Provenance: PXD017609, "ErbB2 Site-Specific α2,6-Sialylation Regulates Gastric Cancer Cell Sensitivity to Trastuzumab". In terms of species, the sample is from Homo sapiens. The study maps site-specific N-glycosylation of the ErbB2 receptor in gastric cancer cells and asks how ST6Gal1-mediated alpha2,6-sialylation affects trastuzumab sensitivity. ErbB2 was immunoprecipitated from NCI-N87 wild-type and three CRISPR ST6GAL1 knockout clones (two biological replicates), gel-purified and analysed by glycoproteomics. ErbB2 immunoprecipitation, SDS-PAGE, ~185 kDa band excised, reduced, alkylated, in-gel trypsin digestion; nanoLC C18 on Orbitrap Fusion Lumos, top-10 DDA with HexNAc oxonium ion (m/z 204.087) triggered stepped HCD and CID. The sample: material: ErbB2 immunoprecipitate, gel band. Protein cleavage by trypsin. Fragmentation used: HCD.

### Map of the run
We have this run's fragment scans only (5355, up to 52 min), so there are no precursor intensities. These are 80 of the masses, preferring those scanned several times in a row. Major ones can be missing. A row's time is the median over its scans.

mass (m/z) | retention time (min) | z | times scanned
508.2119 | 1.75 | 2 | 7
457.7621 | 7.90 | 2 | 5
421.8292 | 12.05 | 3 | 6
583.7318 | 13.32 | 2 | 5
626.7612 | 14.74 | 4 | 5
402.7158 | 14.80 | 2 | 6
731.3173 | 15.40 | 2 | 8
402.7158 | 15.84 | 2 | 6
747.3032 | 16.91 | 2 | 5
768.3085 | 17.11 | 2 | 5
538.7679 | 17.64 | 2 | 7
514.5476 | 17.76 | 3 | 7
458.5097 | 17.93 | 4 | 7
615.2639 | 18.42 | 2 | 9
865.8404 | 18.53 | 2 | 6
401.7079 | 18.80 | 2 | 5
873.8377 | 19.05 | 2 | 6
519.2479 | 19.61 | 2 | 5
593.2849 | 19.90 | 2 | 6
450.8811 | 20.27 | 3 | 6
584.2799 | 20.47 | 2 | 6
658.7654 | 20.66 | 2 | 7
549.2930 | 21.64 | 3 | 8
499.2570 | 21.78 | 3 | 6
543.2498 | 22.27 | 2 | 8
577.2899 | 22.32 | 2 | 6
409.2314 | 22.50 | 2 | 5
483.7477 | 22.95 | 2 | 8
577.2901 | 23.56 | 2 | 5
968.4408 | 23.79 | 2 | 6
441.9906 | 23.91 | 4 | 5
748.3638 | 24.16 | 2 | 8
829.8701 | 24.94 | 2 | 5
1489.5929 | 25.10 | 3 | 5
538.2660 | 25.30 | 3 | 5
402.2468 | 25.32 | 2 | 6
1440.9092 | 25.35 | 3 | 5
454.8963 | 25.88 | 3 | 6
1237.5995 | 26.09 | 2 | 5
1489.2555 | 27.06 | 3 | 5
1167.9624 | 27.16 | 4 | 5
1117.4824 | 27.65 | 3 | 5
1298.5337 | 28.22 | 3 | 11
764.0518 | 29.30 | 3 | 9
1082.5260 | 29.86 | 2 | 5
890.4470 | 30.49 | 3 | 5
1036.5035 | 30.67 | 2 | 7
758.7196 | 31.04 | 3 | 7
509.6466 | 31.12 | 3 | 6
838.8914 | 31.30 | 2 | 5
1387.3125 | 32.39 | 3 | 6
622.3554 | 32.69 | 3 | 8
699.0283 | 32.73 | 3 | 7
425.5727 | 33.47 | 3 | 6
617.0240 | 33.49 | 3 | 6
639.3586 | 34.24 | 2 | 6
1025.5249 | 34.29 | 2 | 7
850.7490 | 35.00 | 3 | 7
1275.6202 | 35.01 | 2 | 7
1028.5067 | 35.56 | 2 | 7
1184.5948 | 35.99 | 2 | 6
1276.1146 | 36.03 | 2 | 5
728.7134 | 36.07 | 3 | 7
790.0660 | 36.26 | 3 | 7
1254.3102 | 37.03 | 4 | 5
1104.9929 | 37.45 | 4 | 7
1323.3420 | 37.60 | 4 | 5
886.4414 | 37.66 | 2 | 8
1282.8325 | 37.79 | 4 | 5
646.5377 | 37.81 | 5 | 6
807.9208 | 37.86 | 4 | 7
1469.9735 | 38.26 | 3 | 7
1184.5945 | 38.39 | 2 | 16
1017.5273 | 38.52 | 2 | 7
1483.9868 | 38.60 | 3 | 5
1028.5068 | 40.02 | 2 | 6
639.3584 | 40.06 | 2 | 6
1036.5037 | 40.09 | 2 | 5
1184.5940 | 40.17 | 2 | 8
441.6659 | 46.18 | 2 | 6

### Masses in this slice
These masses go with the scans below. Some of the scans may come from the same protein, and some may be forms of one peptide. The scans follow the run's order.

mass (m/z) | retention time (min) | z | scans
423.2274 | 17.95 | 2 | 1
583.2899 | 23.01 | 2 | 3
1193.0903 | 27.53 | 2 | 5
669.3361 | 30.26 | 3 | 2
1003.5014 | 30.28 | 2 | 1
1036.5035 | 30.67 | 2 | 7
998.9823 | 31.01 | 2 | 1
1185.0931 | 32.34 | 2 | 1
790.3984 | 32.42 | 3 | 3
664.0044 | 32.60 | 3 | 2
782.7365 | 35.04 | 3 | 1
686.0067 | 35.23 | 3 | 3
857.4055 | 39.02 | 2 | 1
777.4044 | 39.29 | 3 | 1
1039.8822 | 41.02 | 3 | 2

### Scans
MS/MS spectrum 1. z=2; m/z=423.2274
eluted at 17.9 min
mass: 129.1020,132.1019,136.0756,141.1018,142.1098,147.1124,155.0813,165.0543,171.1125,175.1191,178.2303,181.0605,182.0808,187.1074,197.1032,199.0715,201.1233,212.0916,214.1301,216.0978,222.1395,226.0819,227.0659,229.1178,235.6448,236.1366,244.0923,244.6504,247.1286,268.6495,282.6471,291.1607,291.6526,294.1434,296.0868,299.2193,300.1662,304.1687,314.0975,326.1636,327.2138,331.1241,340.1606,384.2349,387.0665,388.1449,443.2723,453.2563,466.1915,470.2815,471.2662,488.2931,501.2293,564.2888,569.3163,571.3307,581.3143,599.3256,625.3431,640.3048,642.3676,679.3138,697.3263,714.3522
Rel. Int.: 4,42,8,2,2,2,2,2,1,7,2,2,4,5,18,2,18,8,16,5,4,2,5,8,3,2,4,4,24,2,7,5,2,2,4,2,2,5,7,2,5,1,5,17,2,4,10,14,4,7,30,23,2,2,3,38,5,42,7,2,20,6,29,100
Candidate: GRLGSQDL
Est. probability: 0.99
Interpreted peaks: y1 (132.1019) | y2 (247.1286) | b2 (214.1301) | b3 (327.2138) | b4 (384.2349) | b5 (471.2662) | b5(2+) (236.1366) | b6 (599.3256) | b6(2+) (300.1662) | b7 (714.3522) | y2-H2O (229.1178) | y5-H2O (501.2293) | b2-NH3 (197.1032) | b5-H2O (453.2563) | b6-H2O (581.3143) | b6-H2O(2+) (291.1607) | b6-NH3(2+) (291.6526) | b7-NH3 (697.3263) | a3 (299.2193) | a5 (443.2723) | a6 (571.3307) | int LG (171.1125) | int SQ (216.0978) | int QD (244.0923) | int SQD (331.1241) | int GSQD (388.1449)

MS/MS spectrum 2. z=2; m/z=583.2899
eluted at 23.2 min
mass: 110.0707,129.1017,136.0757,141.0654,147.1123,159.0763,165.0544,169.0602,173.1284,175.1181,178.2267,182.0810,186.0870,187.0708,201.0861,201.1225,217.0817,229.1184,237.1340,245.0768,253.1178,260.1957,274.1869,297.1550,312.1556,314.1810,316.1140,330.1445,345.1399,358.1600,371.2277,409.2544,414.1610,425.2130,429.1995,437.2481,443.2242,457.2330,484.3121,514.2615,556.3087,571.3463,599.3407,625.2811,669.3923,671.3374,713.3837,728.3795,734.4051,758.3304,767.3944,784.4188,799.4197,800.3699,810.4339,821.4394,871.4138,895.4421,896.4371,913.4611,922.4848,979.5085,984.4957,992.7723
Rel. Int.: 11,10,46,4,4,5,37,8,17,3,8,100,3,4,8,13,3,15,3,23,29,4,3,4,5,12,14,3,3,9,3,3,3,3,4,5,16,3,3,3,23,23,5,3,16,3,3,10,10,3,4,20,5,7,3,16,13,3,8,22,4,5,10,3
Candidate: ANKEILDEAY
Est. probability: 0.99
Interpreted peaks: y1 (182.0810) | y2 (253.1178) | b2 (186.0870) | b3 (314.1810) | b4 (443.2242) | b5 (556.3087) | b6 (669.3923) | b7 (784.4188) | b8 (913.4611) | b8(2+) (457.2330) | b9 (984.4957) | b2-NH3 (169.0602) | b3-NH3 (297.1550) | b4-H2O (425.2130) | b7-NH3 (767.3944) | b8-H2O (895.4421) | b8-NH3 (896.4371) | int EA (201.0861) | int LD-CO (201.1225) | int DE-CO (217.0817) | int LD (229.1184) | int DE (245.0768) | int DEA (316.1140) | int LDE (358.1600) | int KEI (371.2277) | int LDEA (429.1995) | int KEIL (484.3121) | imm. Y (136.0757)

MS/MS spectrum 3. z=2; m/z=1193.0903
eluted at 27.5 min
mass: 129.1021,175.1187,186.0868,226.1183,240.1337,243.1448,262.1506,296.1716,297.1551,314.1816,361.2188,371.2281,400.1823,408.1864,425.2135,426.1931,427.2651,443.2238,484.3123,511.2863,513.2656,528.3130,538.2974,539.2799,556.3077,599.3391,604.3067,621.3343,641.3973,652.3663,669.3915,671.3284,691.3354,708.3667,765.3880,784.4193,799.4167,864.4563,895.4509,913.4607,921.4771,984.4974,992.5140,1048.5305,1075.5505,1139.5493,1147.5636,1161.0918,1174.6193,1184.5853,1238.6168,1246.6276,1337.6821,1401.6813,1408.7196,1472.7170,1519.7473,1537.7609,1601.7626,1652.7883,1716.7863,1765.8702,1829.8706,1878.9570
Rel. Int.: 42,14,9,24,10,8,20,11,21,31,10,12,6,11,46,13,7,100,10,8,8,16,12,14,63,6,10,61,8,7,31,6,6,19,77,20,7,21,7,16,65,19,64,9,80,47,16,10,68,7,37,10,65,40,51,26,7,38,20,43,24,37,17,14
Against scan 2, this peptide measures about 1219.60 Da heavier. The peaks in common include scan 2's b2, b3, b4, b5, b6, b7, b8 and b9. Moved by the same mass: that scan's y1 to 1401.6813 (y13 here), y2 to 1472.7170 (y14 here).
Candidate: ANKEILDEAYVM(ox)AGVGSPYVSR
Est. probability: 0.99
Interpreted peaks: y1 (175.1187) | y2 (262.1506) | y3 (361.2188) | y5 (621.3343) | y6 (708.3667) | y7 (765.3880) | y8 (864.4563) | y9 (921.4771) | y10 (992.5140) | y11 (1139.5493) | y12 (1238.6168) | y13 (1401.6813) | y14 (1472.7170) | y15 (1601.7626) | y16 (1716.7863) | y17 (1829.8706) | b2 (186.0868) | b3 (314.1816) | b4 (443.2238) | b5 (556.3077) | b6 (669.3915) | b7 (784.4193) | b8 (913.4607) | b9 (984.4974) | b10 (1147.5636) | b11 (1246.6276) | y5-NH3 (604.3067) | y6-NH3 (691.3354) | y11-CH4SO (1075.5505) | y12-CH4SO (1174.6193) | y13-CH4SO (1337.6821) | y14-CH4SO (1408.7196) | y15-CH4SO (1537.7609) | y16-CH4SO (1652.7883) | y17-CH4SO (1765.8702) | y18-CH4SO (1878.9570) | b3-H2O (296.1716) | b3-NH3 (297.1551) | b4-H2O (425.2135) | b4-NH3 (426.1931) | b5-H2O (538.2974) | b5-NH3 (539.2799) | b6-NH3 (652.3663) | b8-H2O (895.4509) | a5 (528.3130) | a6 (641.3973) | precursor-CH4SO(2+) (1161.0918) | precursor-NH3(2+) (1184.5853) | int NK (243.1448) | int KEI (371.2281) | int KEIL (484.3123)

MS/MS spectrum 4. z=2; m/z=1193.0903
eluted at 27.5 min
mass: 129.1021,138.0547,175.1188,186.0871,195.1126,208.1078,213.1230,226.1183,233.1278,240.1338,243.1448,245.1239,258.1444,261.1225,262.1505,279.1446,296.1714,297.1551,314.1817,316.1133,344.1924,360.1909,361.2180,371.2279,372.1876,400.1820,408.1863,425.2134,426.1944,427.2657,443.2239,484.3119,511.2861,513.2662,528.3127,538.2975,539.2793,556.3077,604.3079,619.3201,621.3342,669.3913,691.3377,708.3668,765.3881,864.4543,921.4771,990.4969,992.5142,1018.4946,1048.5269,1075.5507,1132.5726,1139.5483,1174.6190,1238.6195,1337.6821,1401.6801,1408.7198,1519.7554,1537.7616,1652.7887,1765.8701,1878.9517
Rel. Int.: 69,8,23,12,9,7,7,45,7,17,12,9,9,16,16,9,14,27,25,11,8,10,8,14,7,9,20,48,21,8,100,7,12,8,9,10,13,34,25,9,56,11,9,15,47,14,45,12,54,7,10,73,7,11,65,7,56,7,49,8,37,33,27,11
The same precursor as scan 3 and at about the same time. Recurring here: scan 3's y6, y7, y8, y9, y10, y11, y12 and y13.
Candidate: ANKEILDEAYVM(ox)AGVGSPYVSR
Est. probability: 0.99
Interpreted peaks: y1 (175.1188) | y2 (262.1505) | y3 (361.2180) | y5 (621.3342) | y6 (708.3668) | y7 (765.3881) | y8 (864.4543) | y9 (921.4771) | y10 (992.5142) | y11 (1139.5483) | y12 (1238.6195) | y13 (1401.6801) | b2 (186.0871) | b3 (314.1817) | b4 (443.2239) | b5 (556.3077) | b6 (669.3913) | y2-NH3 (245.1239) | y3-NH3 (344.1924) | y5-NH3 (604.3079) | y6-NH3 (691.3377) | y11-CH4SO (1075.5507) | y12-CH4SO (1174.6190) | y13-CH4SO (1337.6821) | y14-CH4SO (1408.7198) | y15-CH4SO (1537.7616) | y16-CH4SO (1652.7887) | y17-CH4SO (1765.8701) | y18-CH4SO (1878.9517) | b3-H2O (296.1714) | b3-NH3 (297.1551) | b4-H2O (425.2134) | b4-NH3 (426.1944) | b5-H2O (538.2975) | b5-NH3 (539.2793) | a5 (528.3127) | int PY-CO (233.1278) | int KE-H2O (240.1338) | int NK (243.1448) | int KE (258.1444) | int PY (261.1225) | int DEA (316.1133) | int PYV (360.1909) | int KEI (371.2279) | int NKE (372.1876) | int KEIL (484.3119)

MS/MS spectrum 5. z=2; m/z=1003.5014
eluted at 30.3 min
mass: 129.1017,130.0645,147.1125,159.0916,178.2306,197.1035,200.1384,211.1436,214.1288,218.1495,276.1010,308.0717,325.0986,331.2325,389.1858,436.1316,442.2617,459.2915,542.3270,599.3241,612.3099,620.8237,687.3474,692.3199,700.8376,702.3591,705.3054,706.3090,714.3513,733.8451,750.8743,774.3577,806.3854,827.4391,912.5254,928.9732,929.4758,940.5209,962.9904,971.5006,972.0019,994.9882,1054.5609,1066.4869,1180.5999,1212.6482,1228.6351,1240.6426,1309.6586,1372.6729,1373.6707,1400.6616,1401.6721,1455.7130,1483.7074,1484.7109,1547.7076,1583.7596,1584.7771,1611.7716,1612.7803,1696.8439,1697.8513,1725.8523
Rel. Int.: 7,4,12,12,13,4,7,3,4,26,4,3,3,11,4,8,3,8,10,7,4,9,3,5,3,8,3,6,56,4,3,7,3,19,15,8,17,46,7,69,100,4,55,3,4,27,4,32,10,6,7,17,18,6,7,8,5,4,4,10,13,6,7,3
Compared with scan 1, this peptide measures about 1160.55 Da heavier. Shared peaks include that scan's b2, b6 and b7.
Candidate: GRLGSQDLLNWC(cam)M(ox)QIAK
Est. probability: 0.99
Interpreted peaks: y1 (147.1125) | y2 (218.1495) | y3 (331.2325) | y4 (459.2915) | y8 (1066.4869) | b2 (214.1288) | b6 (599.3241) | b7 (714.3513) | b8 (827.4391) | b9 (940.5209) | b10 (1054.5609) | b11 (1240.6426) | b11(2+) (620.8237) | b12 (1400.6616) | b12(2+) (700.8376) | b13 (1547.7076) | b13(2+) (774.3577) | y1-H2O (129.1017) | y2-H2O (200.1384) | y4-NH3 (442.2617) | y5-CH4SO (542.3270) | y6-CH4SO (702.3591) | b2-NH3 (197.1035) | b11-NH3(2+) (612.3099) | b12-NH3(2+) (692.3199) | b13-CH4SO (1483.7074) | b14-CH4SO (1611.7716) | a9 (912.5254) | a11 (1212.6482) | a12 (1372.6729) | precursor-CH4SO(2+) (971.5006) | precursor-NH3(2+) (994.9882) | int M(ox)Q (276.1010) | int C(cam)M(ox) (308.0717) | int M(ox)QI (389.1858) | int C(cam)M(ox)Q (436.1316) | imm. W (159.0916) | precursor-CH4SO(2+) 13C (972.0019) | a12 13C (1373.6707) | b12 13C (1401.6721) | b13-CH4SO 13C (1484.7109) | b14-CH4SO 13C (1612.7803)

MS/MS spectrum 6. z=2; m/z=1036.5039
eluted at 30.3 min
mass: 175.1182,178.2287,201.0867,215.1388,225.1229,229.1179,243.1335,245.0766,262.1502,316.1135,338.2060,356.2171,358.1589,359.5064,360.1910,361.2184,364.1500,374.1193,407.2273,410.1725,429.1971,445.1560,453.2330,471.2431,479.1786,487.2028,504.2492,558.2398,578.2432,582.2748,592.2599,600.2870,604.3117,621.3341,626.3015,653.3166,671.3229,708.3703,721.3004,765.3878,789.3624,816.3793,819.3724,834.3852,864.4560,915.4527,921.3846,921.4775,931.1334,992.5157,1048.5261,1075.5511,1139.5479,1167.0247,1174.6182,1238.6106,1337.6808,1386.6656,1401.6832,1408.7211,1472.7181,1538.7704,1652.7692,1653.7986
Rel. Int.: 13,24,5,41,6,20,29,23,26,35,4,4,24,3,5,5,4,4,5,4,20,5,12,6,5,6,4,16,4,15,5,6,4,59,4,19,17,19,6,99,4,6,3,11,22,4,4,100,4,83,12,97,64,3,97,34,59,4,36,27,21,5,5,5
Against scan 3, this peptide measures about 313.17 Da lighter. Recurring here: scan 3's y7, y8, y9, y10, y11, y12, y13 and y14. Moved by the same mass: that scan's b5 to 243.1335 (b2 here), b6 to 356.2171 (b3 here), b7 to 471.2431 (b4 here), b8 to 600.2870 (b5 here), b9 to 671.3229 (b6 here).
Candidate: EILDEAYVM(ox)AGVGSPYVSR
Est. probability: 0.99
Interpreted peaks: y1 (175.1182) | y2 (262.1502) | y3 (361.2184) | y5 (621.3341) | y6 (708.3703) | y7 (765.3878) | y8 (864.4560) | y9 (921.4775) | y10 (992.5157) | y11 (1139.5479) | y12 (1238.6106) | y13 (1401.6832) | y14 (1472.7181) | b2 (243.1335) | b3 (356.2171) | b4 (471.2431) | b5 (600.2870) | b6 (671.3229) | b7 (834.3852) | y5-NH3 (604.3117) | y11-CH4SO (1075.5511) | y12-CH4SO (1174.6182) | y13-CH4SO (1337.6808) | y14-CH4SO (1408.7211) | b2-H2O (225.1229) | b3-H2O (338.2060) | b4-H2O (453.2330) | b5-H2O (582.2748) | b6-H2O (653.3166) | b7-H2O (816.3793) | a2 (215.1388) | int EA (201.0867) | int LD (229.1179) | int DE (245.0766) | int DEA (316.1135) | int LDE (358.1589) | int PYV (360.1910) | int EAY (364.1500) | int YVM(ox) (410.1725) | int LDEA (429.1971) | int DEAY (479.1786)

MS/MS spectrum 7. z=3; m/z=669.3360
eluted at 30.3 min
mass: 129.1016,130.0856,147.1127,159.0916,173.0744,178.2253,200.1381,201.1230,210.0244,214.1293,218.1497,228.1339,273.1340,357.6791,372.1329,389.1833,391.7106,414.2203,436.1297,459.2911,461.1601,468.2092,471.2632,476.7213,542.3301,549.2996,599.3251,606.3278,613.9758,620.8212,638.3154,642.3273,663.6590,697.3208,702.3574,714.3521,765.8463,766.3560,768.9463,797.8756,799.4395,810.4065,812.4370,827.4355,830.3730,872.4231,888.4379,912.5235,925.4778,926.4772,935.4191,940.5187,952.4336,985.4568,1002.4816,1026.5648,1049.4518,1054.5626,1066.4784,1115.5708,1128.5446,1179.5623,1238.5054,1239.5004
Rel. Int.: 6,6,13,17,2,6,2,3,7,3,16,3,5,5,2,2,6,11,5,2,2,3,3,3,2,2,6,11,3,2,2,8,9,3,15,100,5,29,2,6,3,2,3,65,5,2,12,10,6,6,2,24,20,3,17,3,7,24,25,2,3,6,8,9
Same neutral mass as scan 5, in a different charge state and at about the same time. Recurring here: scan 5's b8, b9, b10, b11(2+), y1, y2, y4 and y8.
Candidate: GRLGSQDLLNWC(cam)M(ox)QIAK
Est. probability: 0.99
Interpreted peaks: y1 (147.1127) | y2 (218.1497) | y4 (459.2911) | y5 (606.3278) | y6 (766.3560) | y7 (952.4336) | y7(2+) (476.7213) | y8 (1066.4784) | y9 (1179.5623) | b2 (214.1293) | b5 (471.2632) | b6 (599.3251) | b7 (714.3521) | b7(2+) (357.6791) | b8 (827.4355) | b8(2+) (414.2203) | b9 (940.5187) | b10 (1054.5626) | b11(2+) (620.8212) | y1-H2O (129.1016) | y1-NH3 (130.0856) | y2-H2O (200.1381) | y2-NH3 (201.1230) | y5-CH4SO (542.3301) | y6-CH4SO (702.3574) | y7-CH4SO (888.4379) | y7-NH3(2+) (468.2092) | y8-CH4SO (1002.4816) | y8-NH3 (1049.4518) | y9-CH4SO (1115.5708) | y10-NH3(2+) (638.3154) | b7-NH3 (697.3208) | b8-NH3 (810.4065) | b13-NH3(2+) (765.8463) | a8 (799.4395) | a9 (912.5235) | a10 (1026.5648) | precursor-NH3(3+) (663.6590) | int LN (228.1339) | int M(ox)QI (389.1833) | int C(cam)M(ox)Q (436.1297) | int NWC(cam) (461.1601) | imm. W (159.0916)

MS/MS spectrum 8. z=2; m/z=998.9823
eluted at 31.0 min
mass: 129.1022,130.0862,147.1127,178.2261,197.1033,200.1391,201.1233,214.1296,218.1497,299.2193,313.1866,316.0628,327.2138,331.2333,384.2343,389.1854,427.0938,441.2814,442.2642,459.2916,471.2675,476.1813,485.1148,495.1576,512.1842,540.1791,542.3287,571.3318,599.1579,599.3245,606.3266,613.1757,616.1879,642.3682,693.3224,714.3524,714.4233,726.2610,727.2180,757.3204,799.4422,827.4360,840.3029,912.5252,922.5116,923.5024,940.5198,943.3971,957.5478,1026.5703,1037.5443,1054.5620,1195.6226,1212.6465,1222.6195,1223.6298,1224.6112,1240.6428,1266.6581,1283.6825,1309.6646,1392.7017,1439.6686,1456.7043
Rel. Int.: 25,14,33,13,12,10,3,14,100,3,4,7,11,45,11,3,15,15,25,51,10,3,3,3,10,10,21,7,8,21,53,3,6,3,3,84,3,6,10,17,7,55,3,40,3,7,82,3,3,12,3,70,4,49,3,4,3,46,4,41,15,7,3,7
Against scan 7, this peptide measures about 9.04 Da lighter. Shared peaks include scan 7's b7, b8, b9, b10, y1, y2, y4 and y5. Shifted by that mass: scan 7's y6 to 757.3204, y7 to 943.3971.
Candidate: GRLGSQDLLNWC(triox)M(ox)QIAK
Est. probability: 0.90
Interpreted peaks: y1 (147.1127) | y2 (218.1497) | y3 (331.2333) | y4 (459.2916) | y5 (606.3266) | y6 (757.3204) | y7 (943.3971) | b2 (214.1296) | b3 (327.2138) | b4 (384.2343) | b5 (471.2675) | b6 (599.3245) | b7 (714.3524) | b8 (827.4360) | b9 (940.5198) | b10 (1054.5620) | b11 (1240.6428) | y1-H2O (129.1022) | y1-NH3 (130.0862) | y2-H2O (200.1391) | y2-NH3 (201.1233) | y4-H2O (441.2814) | y4-NH3 (442.2642) | y5-CH4SO (542.3287) | y6-CH4SO (693.3224) | b2-NH3 (197.1033) | b9-H2O (922.5116) | b10-NH3 (1037.5443) | a3 (299.2193) | a6 (571.3318) | a8 (799.4422) | a9 (912.5252) | a10 (1026.5703) | a11 (1212.6465) | int QIA (313.1866) | int M(ox)QI (389.1854) | int C(triox)M(ox)Q (427.0938) | int WC(triox)M(ox) (485.1148) | int C(triox)M(ox)QI (540.1791) | int NWC(triox)M(ox) (599.1579) | int WC(triox)M(ox)Q (613.1757)

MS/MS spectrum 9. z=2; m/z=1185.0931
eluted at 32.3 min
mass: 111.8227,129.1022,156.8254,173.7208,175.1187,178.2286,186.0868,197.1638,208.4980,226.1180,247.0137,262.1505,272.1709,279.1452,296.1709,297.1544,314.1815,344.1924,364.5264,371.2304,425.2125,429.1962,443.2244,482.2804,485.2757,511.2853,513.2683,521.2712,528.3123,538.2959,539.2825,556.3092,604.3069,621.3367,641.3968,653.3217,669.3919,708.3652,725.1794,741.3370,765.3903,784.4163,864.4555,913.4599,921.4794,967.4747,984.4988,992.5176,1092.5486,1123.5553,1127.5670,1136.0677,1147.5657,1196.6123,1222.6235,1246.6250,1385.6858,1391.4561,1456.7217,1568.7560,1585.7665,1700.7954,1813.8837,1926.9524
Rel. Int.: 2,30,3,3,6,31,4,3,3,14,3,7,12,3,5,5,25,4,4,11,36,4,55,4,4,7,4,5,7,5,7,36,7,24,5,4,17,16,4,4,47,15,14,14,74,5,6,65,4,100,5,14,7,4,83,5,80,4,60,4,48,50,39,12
Against scan 3, the neutral mass is about 15.99 Da lighter. Recurring here: scan 3's y1, y2, y5, y6, y7, y8, y9 and y10. Shifted by that mass: scan 3's y11 to 1123.5553, y12 to 1222.6235, y13 to 1385.6858, y14 to 1456.7217, y15 to 1585.7665.
Candidate: ANKEILDEAYVMAGVGSPYVSR
Est. probability: 0.99
Interpreted peaks: y1 (175.1187) | y2 (262.1505) | y5 (621.3367) | y6 (708.3652) | y7 (765.3903) | y8 (864.4555) | y9 (921.4794) | y10 (992.5176) | y11 (1123.5553) | y12 (1222.6235) | y13 (1385.6858) | y14 (1456.7217) | y15 (1585.7665) | y16 (1700.7954) | y17 (1813.8837) | y18 (1926.9524) | y20(2+) (1092.5486) | b2 (186.0868) | b3 (314.1815) | b4 (443.2244) | b5 (556.3092) | b6 (669.3919) | b7 (784.4163) | b8 (913.4599) | b9 (984.4988) | b10 (1147.5657) | b11 (1246.6250) | y3-NH3 (344.1924) | y5-NH3 (604.3069) | b3-H2O (296.1709) | b3-NH3 (297.1544) | b4-H2O (425.2125) | b5-H2O (538.2959) | b5-NH3 (539.2825) | b9-NH3 (967.4747) | a5 (528.3123) | a6 (641.3968) | int KEI (371.2304) | int LDEA (429.1962)

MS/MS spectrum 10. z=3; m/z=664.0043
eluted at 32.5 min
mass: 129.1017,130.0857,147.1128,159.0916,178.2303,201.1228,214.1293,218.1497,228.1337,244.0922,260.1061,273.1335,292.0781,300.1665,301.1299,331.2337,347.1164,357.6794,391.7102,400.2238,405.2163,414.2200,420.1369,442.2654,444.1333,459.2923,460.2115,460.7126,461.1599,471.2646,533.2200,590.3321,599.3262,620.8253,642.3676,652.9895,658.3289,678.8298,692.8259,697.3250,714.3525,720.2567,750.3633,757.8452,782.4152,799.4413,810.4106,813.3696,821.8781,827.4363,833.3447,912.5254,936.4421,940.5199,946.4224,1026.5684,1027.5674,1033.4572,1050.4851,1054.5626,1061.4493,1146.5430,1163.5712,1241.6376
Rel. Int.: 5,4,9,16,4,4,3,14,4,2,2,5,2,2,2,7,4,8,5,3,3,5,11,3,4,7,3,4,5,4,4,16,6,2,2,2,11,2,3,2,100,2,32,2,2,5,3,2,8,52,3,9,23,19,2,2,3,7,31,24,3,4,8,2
Compared with scan 7, this peptide measures about 16.00 Da lighter. The peaks in common include scan 7's b8, b8(2+), b9, b10, b11(2+), y1, y2 and y4. Moved by the same mass: that scan's y5 to 590.3321, y6 to 750.3633, y7 to 936.4421, y8 to 1050.4851, y9 to 1163.5712.
Candidate: GRLGSQDLLNWC(cam)MQIAK
Est. probability: 0.99
Interpreted peaks: y1 (147.1128) | y2 (218.1497) | y3 (331.2337) | y4 (459.2923) | y5 (590.3321) | y6 (750.3633) | y7 (936.4421) | y8 (1050.4851) | y9 (1163.5712) | b2 (214.1293) | b5 (471.2646) | b6 (599.3262) | b6(2+) (300.1665) | b7 (714.3525) | b7(2+) (357.6794) | b8 (827.4363) | b8(2+) (414.2200) | b9 (940.5199) | b10 (1054.5626) | b11(2+) (620.8253) | y1-H2O (129.1017) | y1-NH3 (130.0857) | y2-NH3 (201.1228) | y4-NH3 (442.2654) | y7-NH3(2+) (460.2115) | y8-NH3 (1033.4572) | y9-NH3 (1146.5430) | b7-NH3 (697.3250) | b8-NH3 (810.4106) | b8-H2O(2+) (405.2163) | b13-NH3(2+) (757.8452) | b14-NH3(2+) (821.8781) | a8 (799.4413) | a9 (912.5254) | a10 (1026.5684) | precursor-NH3(3+) (658.3289) | int LN (228.1337) | int QD (244.0922) | int MQ (260.1061) | int NW-CO (273.1335) | int C(cam)M (292.0781) | int NW (301.1299) | int WC(cam) (347.1164) | int C(cam)MQ (420.1369) | int NWC(cam) (461.1599) | int C(cam)MQI (533.2200) | imm. W (159.0916) | y7-NH3(2+) 13C (460.7126)

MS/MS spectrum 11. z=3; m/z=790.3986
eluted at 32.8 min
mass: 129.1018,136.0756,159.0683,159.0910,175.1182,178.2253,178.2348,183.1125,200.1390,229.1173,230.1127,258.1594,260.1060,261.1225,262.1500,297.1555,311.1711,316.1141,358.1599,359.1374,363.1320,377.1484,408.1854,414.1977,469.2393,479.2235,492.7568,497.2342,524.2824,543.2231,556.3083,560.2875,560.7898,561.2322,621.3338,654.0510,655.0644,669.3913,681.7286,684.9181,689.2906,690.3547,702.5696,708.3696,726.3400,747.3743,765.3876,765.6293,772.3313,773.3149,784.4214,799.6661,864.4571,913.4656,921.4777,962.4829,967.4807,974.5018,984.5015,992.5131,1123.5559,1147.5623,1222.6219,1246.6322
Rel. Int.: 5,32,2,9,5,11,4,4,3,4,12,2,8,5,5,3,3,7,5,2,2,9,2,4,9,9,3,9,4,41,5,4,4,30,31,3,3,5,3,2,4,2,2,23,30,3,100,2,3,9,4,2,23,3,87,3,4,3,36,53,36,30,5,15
The same neutral mass as scan 9, in a different charge state and at about the same time. Recurring here: that scan's y5, y6, y7, y8, y9, y10, y11 and y12.
Candidate: ANKEILDEAYVMAGVGSPYVSR
Est. probability: 0.98
Interpreted peaks: y1 (175.1182) | y2 (262.1500) | y4 (524.2824) | y5 (621.3338) | y5(2+) (311.1711) | y6 (708.3696) | y7 (765.3876) | y8 (864.4571) | y9 (921.4777) | y10 (992.5131) | y11 (1123.5559) | y12 (1222.6219) | b5 (556.3083) | b6 (669.3913) | b7 (784.4214) | b8 (913.4656) | b9 (984.5015) | b9(2+) (492.7568) | b10 (1147.5623) | b11 (1246.6322) | y6-H2O (690.3547) | y7-H2O (747.3743) | y10-H2O (974.5018) | b3-NH3 (297.1555) | b9-NH3 (967.4807) | int LD (229.1173) | int MAG (260.1060) | int PY (261.1225) | int DEA (316.1141) | int LDE (358.1599) | imm. Y (136.0756)

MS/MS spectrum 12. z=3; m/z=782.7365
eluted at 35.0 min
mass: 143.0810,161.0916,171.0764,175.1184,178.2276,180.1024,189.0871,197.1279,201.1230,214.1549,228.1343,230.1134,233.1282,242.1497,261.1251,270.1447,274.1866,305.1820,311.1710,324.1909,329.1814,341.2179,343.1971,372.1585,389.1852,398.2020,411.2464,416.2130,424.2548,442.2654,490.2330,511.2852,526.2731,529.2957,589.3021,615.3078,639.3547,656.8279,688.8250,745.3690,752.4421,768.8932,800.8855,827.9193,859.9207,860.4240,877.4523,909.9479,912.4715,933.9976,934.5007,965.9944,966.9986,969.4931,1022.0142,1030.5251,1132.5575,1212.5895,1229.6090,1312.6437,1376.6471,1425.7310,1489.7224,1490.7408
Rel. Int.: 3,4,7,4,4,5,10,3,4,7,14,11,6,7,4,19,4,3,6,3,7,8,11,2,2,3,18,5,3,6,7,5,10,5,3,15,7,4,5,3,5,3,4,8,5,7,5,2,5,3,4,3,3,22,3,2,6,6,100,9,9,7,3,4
Candidate: STVQLVTQLM(ox)PYGC(cam)LLDHVR
Est. probability: 0.99
Interpreted peaks: y1 (175.1184) | y2 (274.1866) | y3 (411.2464) | y4 (526.2731) | y5 (639.3547) | y6 (752.4421) | y7 (912.4715) | y8 (969.4931) | y9 (1132.5575) | y10 (1229.6090) | y10(2+) (615.3078) | y11 (1376.6471) | y11(2+) (688.8250) | y12 (1489.7224) | y12(2+) (745.3690) | y14(2+) (859.9207) | y16(2+) (965.9944) | b2 (189.0871) | b4 (416.2130) | b5 (529.2957) | y10-NH3 (1212.5895) | y11-CH4SO (1312.6437) | y11-CH4SO(2+) (656.8279) | y12-CH4SO (1425.7310) | y13-NH3(2+) (800.8855) | y14-CH4SO(2+) (827.9193) | y16-CH4SO(2+) (933.9976) | b2-H2O (171.0764) | b3-H2O (270.1447) | b4-H2O (398.2020) | b5-H2O (511.2852) | a2 (161.0916) | int TV (201.1230) | int QL-CO (214.1549) | int VQ (228.1343) | int TQ (230.1134) | int QL (242.1497) | int LM(ox) (261.1251) | int TVQ-H2O (311.1710) | int TVQ (329.1814) | int VQL (341.2179) | int TQL (343.1971) | int QLM(ox) (389.1852) | int TVQL (442.2654) | int TQLM(ox) (490.2330) | y14(2+) 13C (860.4240) | y16-CH4SO(2+) 13C (934.5007)

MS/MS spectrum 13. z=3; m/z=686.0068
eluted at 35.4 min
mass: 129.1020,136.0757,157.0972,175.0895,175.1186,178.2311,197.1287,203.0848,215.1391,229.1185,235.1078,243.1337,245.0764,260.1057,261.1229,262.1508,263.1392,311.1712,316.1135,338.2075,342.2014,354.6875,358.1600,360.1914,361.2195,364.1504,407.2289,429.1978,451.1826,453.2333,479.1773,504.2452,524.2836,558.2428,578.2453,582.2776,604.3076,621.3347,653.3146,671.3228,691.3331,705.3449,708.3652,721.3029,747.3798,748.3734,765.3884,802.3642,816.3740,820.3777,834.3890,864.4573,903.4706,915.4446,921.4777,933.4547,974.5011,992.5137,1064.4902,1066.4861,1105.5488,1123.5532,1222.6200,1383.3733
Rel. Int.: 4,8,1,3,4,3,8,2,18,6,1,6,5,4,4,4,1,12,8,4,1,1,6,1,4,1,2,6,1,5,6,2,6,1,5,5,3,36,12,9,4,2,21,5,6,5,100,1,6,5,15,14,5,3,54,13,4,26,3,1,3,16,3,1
Relative to scan 6, this peptide measures about 15.99 Da lighter. Recurring here: that scan's y2, y3, y5, y6, y7, y8, y9 and y10. Moved by the same mass: scan 6's y11 to 1123.5532, y12 to 1222.6200.
Candidate: EILDEAYVMAGVGSPYVSR
Est. probability: 0.99
Interpreted peaks: y1 (175.1186) | y2 (262.1508) | y3 (361.2195) | y4 (524.2836) | y5 (621.3347) | y5(2+) (311.1712) | y6 (708.3652) | y6(2+) (354.6875) | y7 (765.3884) | y8 (864.4573) | y9 (921.4777) | y10 (992.5137) | y11 (1123.5532) | y12 (1222.6200) | b2 (243.1337) | b6 (671.3228) | b7 (834.3890) | b8 (933.4547) | b9 (1064.4902) | y5-NH3 (604.3076) | y6-NH3 (691.3331) | y7-H2O (747.3798) | y9-H2O (903.4706) | y10-H2O (974.5011) | y11-H2O (1105.5488) | b3-H2O (338.2075) | b4-H2O (453.2333) | b5-H2O (582.2776) | b6-H2O (653.3146) | b7-H2O (816.3740) | b8-H2O (915.4446) | a2 (215.1391) | int GV-CO (129.1020) | int GV (157.0972) | int MA-CO (175.0895) | int MA (203.0848) | int LD (229.1185) | int AY (235.1078) | int DE (245.0764) | int MAG (260.1057) | int PY (261.1229) | int YV (263.1392) | int DEA (316.1135) | int ILD (342.2014) | int LDE (358.1600) | int PYV (360.1914) | int EAY (364.1504) | int LDEA (429.1978) | int DEAY (479.1773) | imm. Y (136.0757)

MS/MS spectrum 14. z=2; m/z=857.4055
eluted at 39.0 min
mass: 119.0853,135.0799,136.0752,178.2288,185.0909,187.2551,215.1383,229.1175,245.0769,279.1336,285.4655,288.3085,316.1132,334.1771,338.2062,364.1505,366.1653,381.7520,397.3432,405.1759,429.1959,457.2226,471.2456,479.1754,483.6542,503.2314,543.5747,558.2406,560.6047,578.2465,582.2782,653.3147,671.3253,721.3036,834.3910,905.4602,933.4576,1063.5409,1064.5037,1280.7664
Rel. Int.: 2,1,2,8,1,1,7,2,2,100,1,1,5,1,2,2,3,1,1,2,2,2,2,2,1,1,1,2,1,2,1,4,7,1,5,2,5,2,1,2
Against scan 13, this peptide measures about 342.20 Da lighter. Shared peaks include that scan's b6, b7, b8 and b9. Shifted by that mass: that scan's y5 to 279.1336 (y2 here), y6 to 366.1653 (y3 here).
Candidate: EILDEAYVMAGVGSPY
Est. probability: 0.90
Interpreted peaks: y2 (279.1336) | y3 (366.1653) | b4 (471.2456) | b6 (671.3253) | b7 (834.3910) | b8 (933.4576) | b9 (1064.5037) | y4-H2O (405.1759) | b3-H2O (338.2062) | b5-H2O (582.2782) | b6-H2O (653.3147) | a2 (215.1383) | a8 (905.4602) | int SP (185.0909) | int LD (229.1175) | int DE (245.0769) | int DEA (316.1132) | int AYV (334.1771) | int EAY (364.1505) | int LDEA (429.1959) | int DEAY (479.1754) | imm. Y (136.0752)

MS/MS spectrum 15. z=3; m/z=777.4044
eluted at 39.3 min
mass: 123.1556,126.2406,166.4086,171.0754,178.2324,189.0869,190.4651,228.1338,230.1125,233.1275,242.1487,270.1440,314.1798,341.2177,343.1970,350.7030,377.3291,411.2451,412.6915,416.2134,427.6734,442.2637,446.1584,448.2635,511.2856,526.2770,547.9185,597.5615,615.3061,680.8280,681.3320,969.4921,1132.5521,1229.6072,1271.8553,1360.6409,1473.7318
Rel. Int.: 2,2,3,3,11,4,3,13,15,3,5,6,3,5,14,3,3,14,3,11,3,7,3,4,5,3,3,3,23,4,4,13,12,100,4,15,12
Relative to scan 12, the neutral mass is about 16.00 Da lighter. The peaks in common include scan 12's b2, b4, y3, y4, y8, y9, y10 and y10(2+). Shifted by that mass, divided by the ion's charge: that scan's y11 to 1360.6409, y11(2+) to 680.8280, y12 to 1473.7318.
Candidate: STVQLVTQLMPYGC(cam)LLDHVR
Est. probability: 0.90
Interpreted peaks: y3 (411.2451) | y4 (526.2770) | y8 (969.4921) | y9 (1132.5521) | y10 (1229.6072) | y10(2+) (615.3061) | y11 (1360.6409) | y11(2+) (680.8280) | y12 (1473.7318) | b2 (189.0869) | b4 (416.2134) | b2-H2O (171.0754) | b3-H2O (270.1440) | b5-H2O (511.2856) | int VQ (228.1338) | int TQ (230.1125) | int QL (242.1487) | int VQL (341.2177) | int TQL (343.1970) | int TVQL (442.2637) | y11(2+) 13C (681.3320)

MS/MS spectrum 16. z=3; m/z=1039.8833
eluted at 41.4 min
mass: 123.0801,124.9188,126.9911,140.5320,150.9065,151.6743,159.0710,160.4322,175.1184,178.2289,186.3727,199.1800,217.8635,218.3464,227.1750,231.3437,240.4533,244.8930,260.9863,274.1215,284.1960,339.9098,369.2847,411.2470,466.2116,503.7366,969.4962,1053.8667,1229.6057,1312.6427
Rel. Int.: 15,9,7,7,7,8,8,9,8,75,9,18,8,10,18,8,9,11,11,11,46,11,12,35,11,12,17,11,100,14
Candidate: LLGIC(cam)LTSTVQLVTQLM(ox)PYGC(cam)LLDHVR at M+1
Est. probability: 0.60
Interpreted peaks: y1 (175.1184) | y3 (411.2470) | y8 (969.4962) | y10 (1229.6057) | b2 (227.1750) | b3 (284.1960) | y11-CH4SO (1312.6427) | a2 (199.1800) | int IC(cam) (274.1215)

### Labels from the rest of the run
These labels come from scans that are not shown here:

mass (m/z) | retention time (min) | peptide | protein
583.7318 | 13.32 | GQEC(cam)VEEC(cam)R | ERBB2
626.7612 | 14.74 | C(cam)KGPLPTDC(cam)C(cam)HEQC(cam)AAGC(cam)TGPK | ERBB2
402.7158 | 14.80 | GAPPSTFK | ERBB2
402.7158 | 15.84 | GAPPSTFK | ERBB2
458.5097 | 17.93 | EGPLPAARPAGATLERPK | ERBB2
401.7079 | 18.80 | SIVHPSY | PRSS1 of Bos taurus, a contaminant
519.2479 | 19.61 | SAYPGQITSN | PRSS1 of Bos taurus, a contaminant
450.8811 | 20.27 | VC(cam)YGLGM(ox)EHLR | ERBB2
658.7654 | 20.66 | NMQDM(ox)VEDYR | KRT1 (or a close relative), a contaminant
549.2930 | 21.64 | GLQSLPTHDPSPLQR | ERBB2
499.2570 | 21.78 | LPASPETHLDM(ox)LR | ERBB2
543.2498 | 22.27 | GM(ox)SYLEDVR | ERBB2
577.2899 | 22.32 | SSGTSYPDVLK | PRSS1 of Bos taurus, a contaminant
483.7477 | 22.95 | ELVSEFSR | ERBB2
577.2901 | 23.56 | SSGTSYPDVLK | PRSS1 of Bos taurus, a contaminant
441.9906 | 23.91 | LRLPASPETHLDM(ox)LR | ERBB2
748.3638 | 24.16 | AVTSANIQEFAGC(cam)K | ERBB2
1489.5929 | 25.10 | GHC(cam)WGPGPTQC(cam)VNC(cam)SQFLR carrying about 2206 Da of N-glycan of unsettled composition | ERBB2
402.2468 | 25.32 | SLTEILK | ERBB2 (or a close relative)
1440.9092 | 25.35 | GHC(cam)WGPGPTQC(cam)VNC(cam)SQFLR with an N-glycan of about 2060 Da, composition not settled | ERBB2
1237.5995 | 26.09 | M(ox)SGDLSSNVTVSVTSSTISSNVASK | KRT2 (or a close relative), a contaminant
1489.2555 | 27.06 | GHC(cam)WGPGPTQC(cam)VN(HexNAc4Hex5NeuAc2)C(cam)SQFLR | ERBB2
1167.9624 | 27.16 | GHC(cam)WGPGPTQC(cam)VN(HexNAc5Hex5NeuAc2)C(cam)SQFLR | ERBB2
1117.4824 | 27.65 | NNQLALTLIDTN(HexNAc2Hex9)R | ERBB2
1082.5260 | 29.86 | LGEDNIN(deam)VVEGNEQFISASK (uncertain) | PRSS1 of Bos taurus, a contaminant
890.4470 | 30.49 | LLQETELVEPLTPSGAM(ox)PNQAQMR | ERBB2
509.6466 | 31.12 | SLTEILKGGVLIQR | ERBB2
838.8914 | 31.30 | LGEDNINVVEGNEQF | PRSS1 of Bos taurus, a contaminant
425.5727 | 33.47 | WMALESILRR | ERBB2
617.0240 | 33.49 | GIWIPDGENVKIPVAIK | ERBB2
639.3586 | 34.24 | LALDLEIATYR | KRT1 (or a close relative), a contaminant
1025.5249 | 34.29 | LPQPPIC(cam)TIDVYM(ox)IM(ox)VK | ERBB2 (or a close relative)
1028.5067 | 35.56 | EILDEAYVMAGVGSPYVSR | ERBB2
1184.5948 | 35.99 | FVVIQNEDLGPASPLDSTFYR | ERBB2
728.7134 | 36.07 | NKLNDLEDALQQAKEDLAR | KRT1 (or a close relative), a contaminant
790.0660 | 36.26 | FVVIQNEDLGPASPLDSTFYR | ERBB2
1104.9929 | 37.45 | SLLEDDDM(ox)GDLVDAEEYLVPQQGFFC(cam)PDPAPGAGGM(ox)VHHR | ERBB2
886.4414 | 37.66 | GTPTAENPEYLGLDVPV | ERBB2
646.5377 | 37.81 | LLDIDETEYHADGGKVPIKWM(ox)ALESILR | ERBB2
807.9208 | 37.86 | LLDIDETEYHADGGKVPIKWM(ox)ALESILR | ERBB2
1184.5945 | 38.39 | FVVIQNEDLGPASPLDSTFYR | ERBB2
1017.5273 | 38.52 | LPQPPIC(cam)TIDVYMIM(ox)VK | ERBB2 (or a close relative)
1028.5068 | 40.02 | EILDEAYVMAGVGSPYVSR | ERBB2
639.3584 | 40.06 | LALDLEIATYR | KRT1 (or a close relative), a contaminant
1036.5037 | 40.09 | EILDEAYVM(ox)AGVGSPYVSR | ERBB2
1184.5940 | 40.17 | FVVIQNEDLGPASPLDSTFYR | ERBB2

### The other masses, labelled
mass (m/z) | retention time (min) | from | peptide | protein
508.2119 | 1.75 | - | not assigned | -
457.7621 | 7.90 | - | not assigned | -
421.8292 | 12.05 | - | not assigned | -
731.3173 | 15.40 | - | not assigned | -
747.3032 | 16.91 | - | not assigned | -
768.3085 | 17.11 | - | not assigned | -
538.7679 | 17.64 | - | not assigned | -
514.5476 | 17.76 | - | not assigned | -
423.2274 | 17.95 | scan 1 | GRLGSQDL | ERBB2
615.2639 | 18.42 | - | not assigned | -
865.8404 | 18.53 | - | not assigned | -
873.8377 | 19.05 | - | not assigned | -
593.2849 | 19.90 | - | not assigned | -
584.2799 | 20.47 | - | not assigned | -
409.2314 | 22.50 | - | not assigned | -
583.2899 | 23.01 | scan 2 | ANKEILDEAY | ERBB2 (or a close relative)
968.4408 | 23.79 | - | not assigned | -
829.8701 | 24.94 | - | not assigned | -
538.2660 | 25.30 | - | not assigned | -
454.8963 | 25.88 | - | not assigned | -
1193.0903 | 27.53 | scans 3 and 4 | ANKEILDEAYVM(ox)AGVGSPYVSR | ERBB2
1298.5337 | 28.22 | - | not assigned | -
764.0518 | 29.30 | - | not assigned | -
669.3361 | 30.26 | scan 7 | GRLGSQDLLNWC(cam)M(ox)QIAK | ERBB2
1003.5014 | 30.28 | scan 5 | GRLGSQDLLNWC(cam)M(ox)QIAK | ERBB2
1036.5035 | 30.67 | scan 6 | EILDEAYVM(ox)AGVGSPYVSR | ERBB2
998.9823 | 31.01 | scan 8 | GRLGSQDLLNWC(triox)M(ox)QIAK | ERBB2
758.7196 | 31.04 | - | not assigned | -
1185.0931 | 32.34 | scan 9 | ANKEILDEAYVMAGVGSPYVSR | ERBB2
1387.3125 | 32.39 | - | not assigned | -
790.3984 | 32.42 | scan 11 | ANKEILDEAYVMAGVGSPYVSR | ERBB2
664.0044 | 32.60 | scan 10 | GRLGSQDLLNWC(cam)MQIAK | ERBB2
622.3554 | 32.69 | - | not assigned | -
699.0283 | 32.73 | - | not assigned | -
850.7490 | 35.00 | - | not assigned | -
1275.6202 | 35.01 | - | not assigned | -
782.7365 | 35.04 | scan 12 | STVQLVTQLM(ox)PYGC(cam)LLDHVR | ERBB2
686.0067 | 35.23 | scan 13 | EILDEAYVMAGVGSPYVSR | ERBB2
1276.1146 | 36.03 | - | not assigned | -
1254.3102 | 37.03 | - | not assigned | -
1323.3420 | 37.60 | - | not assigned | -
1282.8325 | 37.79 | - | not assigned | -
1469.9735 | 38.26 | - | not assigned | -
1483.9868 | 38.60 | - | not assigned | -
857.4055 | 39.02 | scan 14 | EILDEAYVMAGVGSPY | ERBB2
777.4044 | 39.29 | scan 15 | STVQLVTQLMPYGC(cam)LLDHVR | ERBB2
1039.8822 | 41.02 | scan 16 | LLGIC(cam)LTSTVQLVTQLM(ox)PYGC(cam)LLDHVR at M+1 (uncertain) | ERBB2, if the peptide is right
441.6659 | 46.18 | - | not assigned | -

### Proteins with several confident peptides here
- Scans 1, 2, 3, 4, 5, 6, 7, 8, 9, 10, 11, 12, 13, 14 and 15: 7 peptides of Receptor tyrosine-protein kinase erbB-2 (ERBB2, P04626). These scans cover residues 763-784, 792-811 and 815-831 of its 1255 residues. 1 of the peptides could also come from a close relative. Scan 16 may belong here too.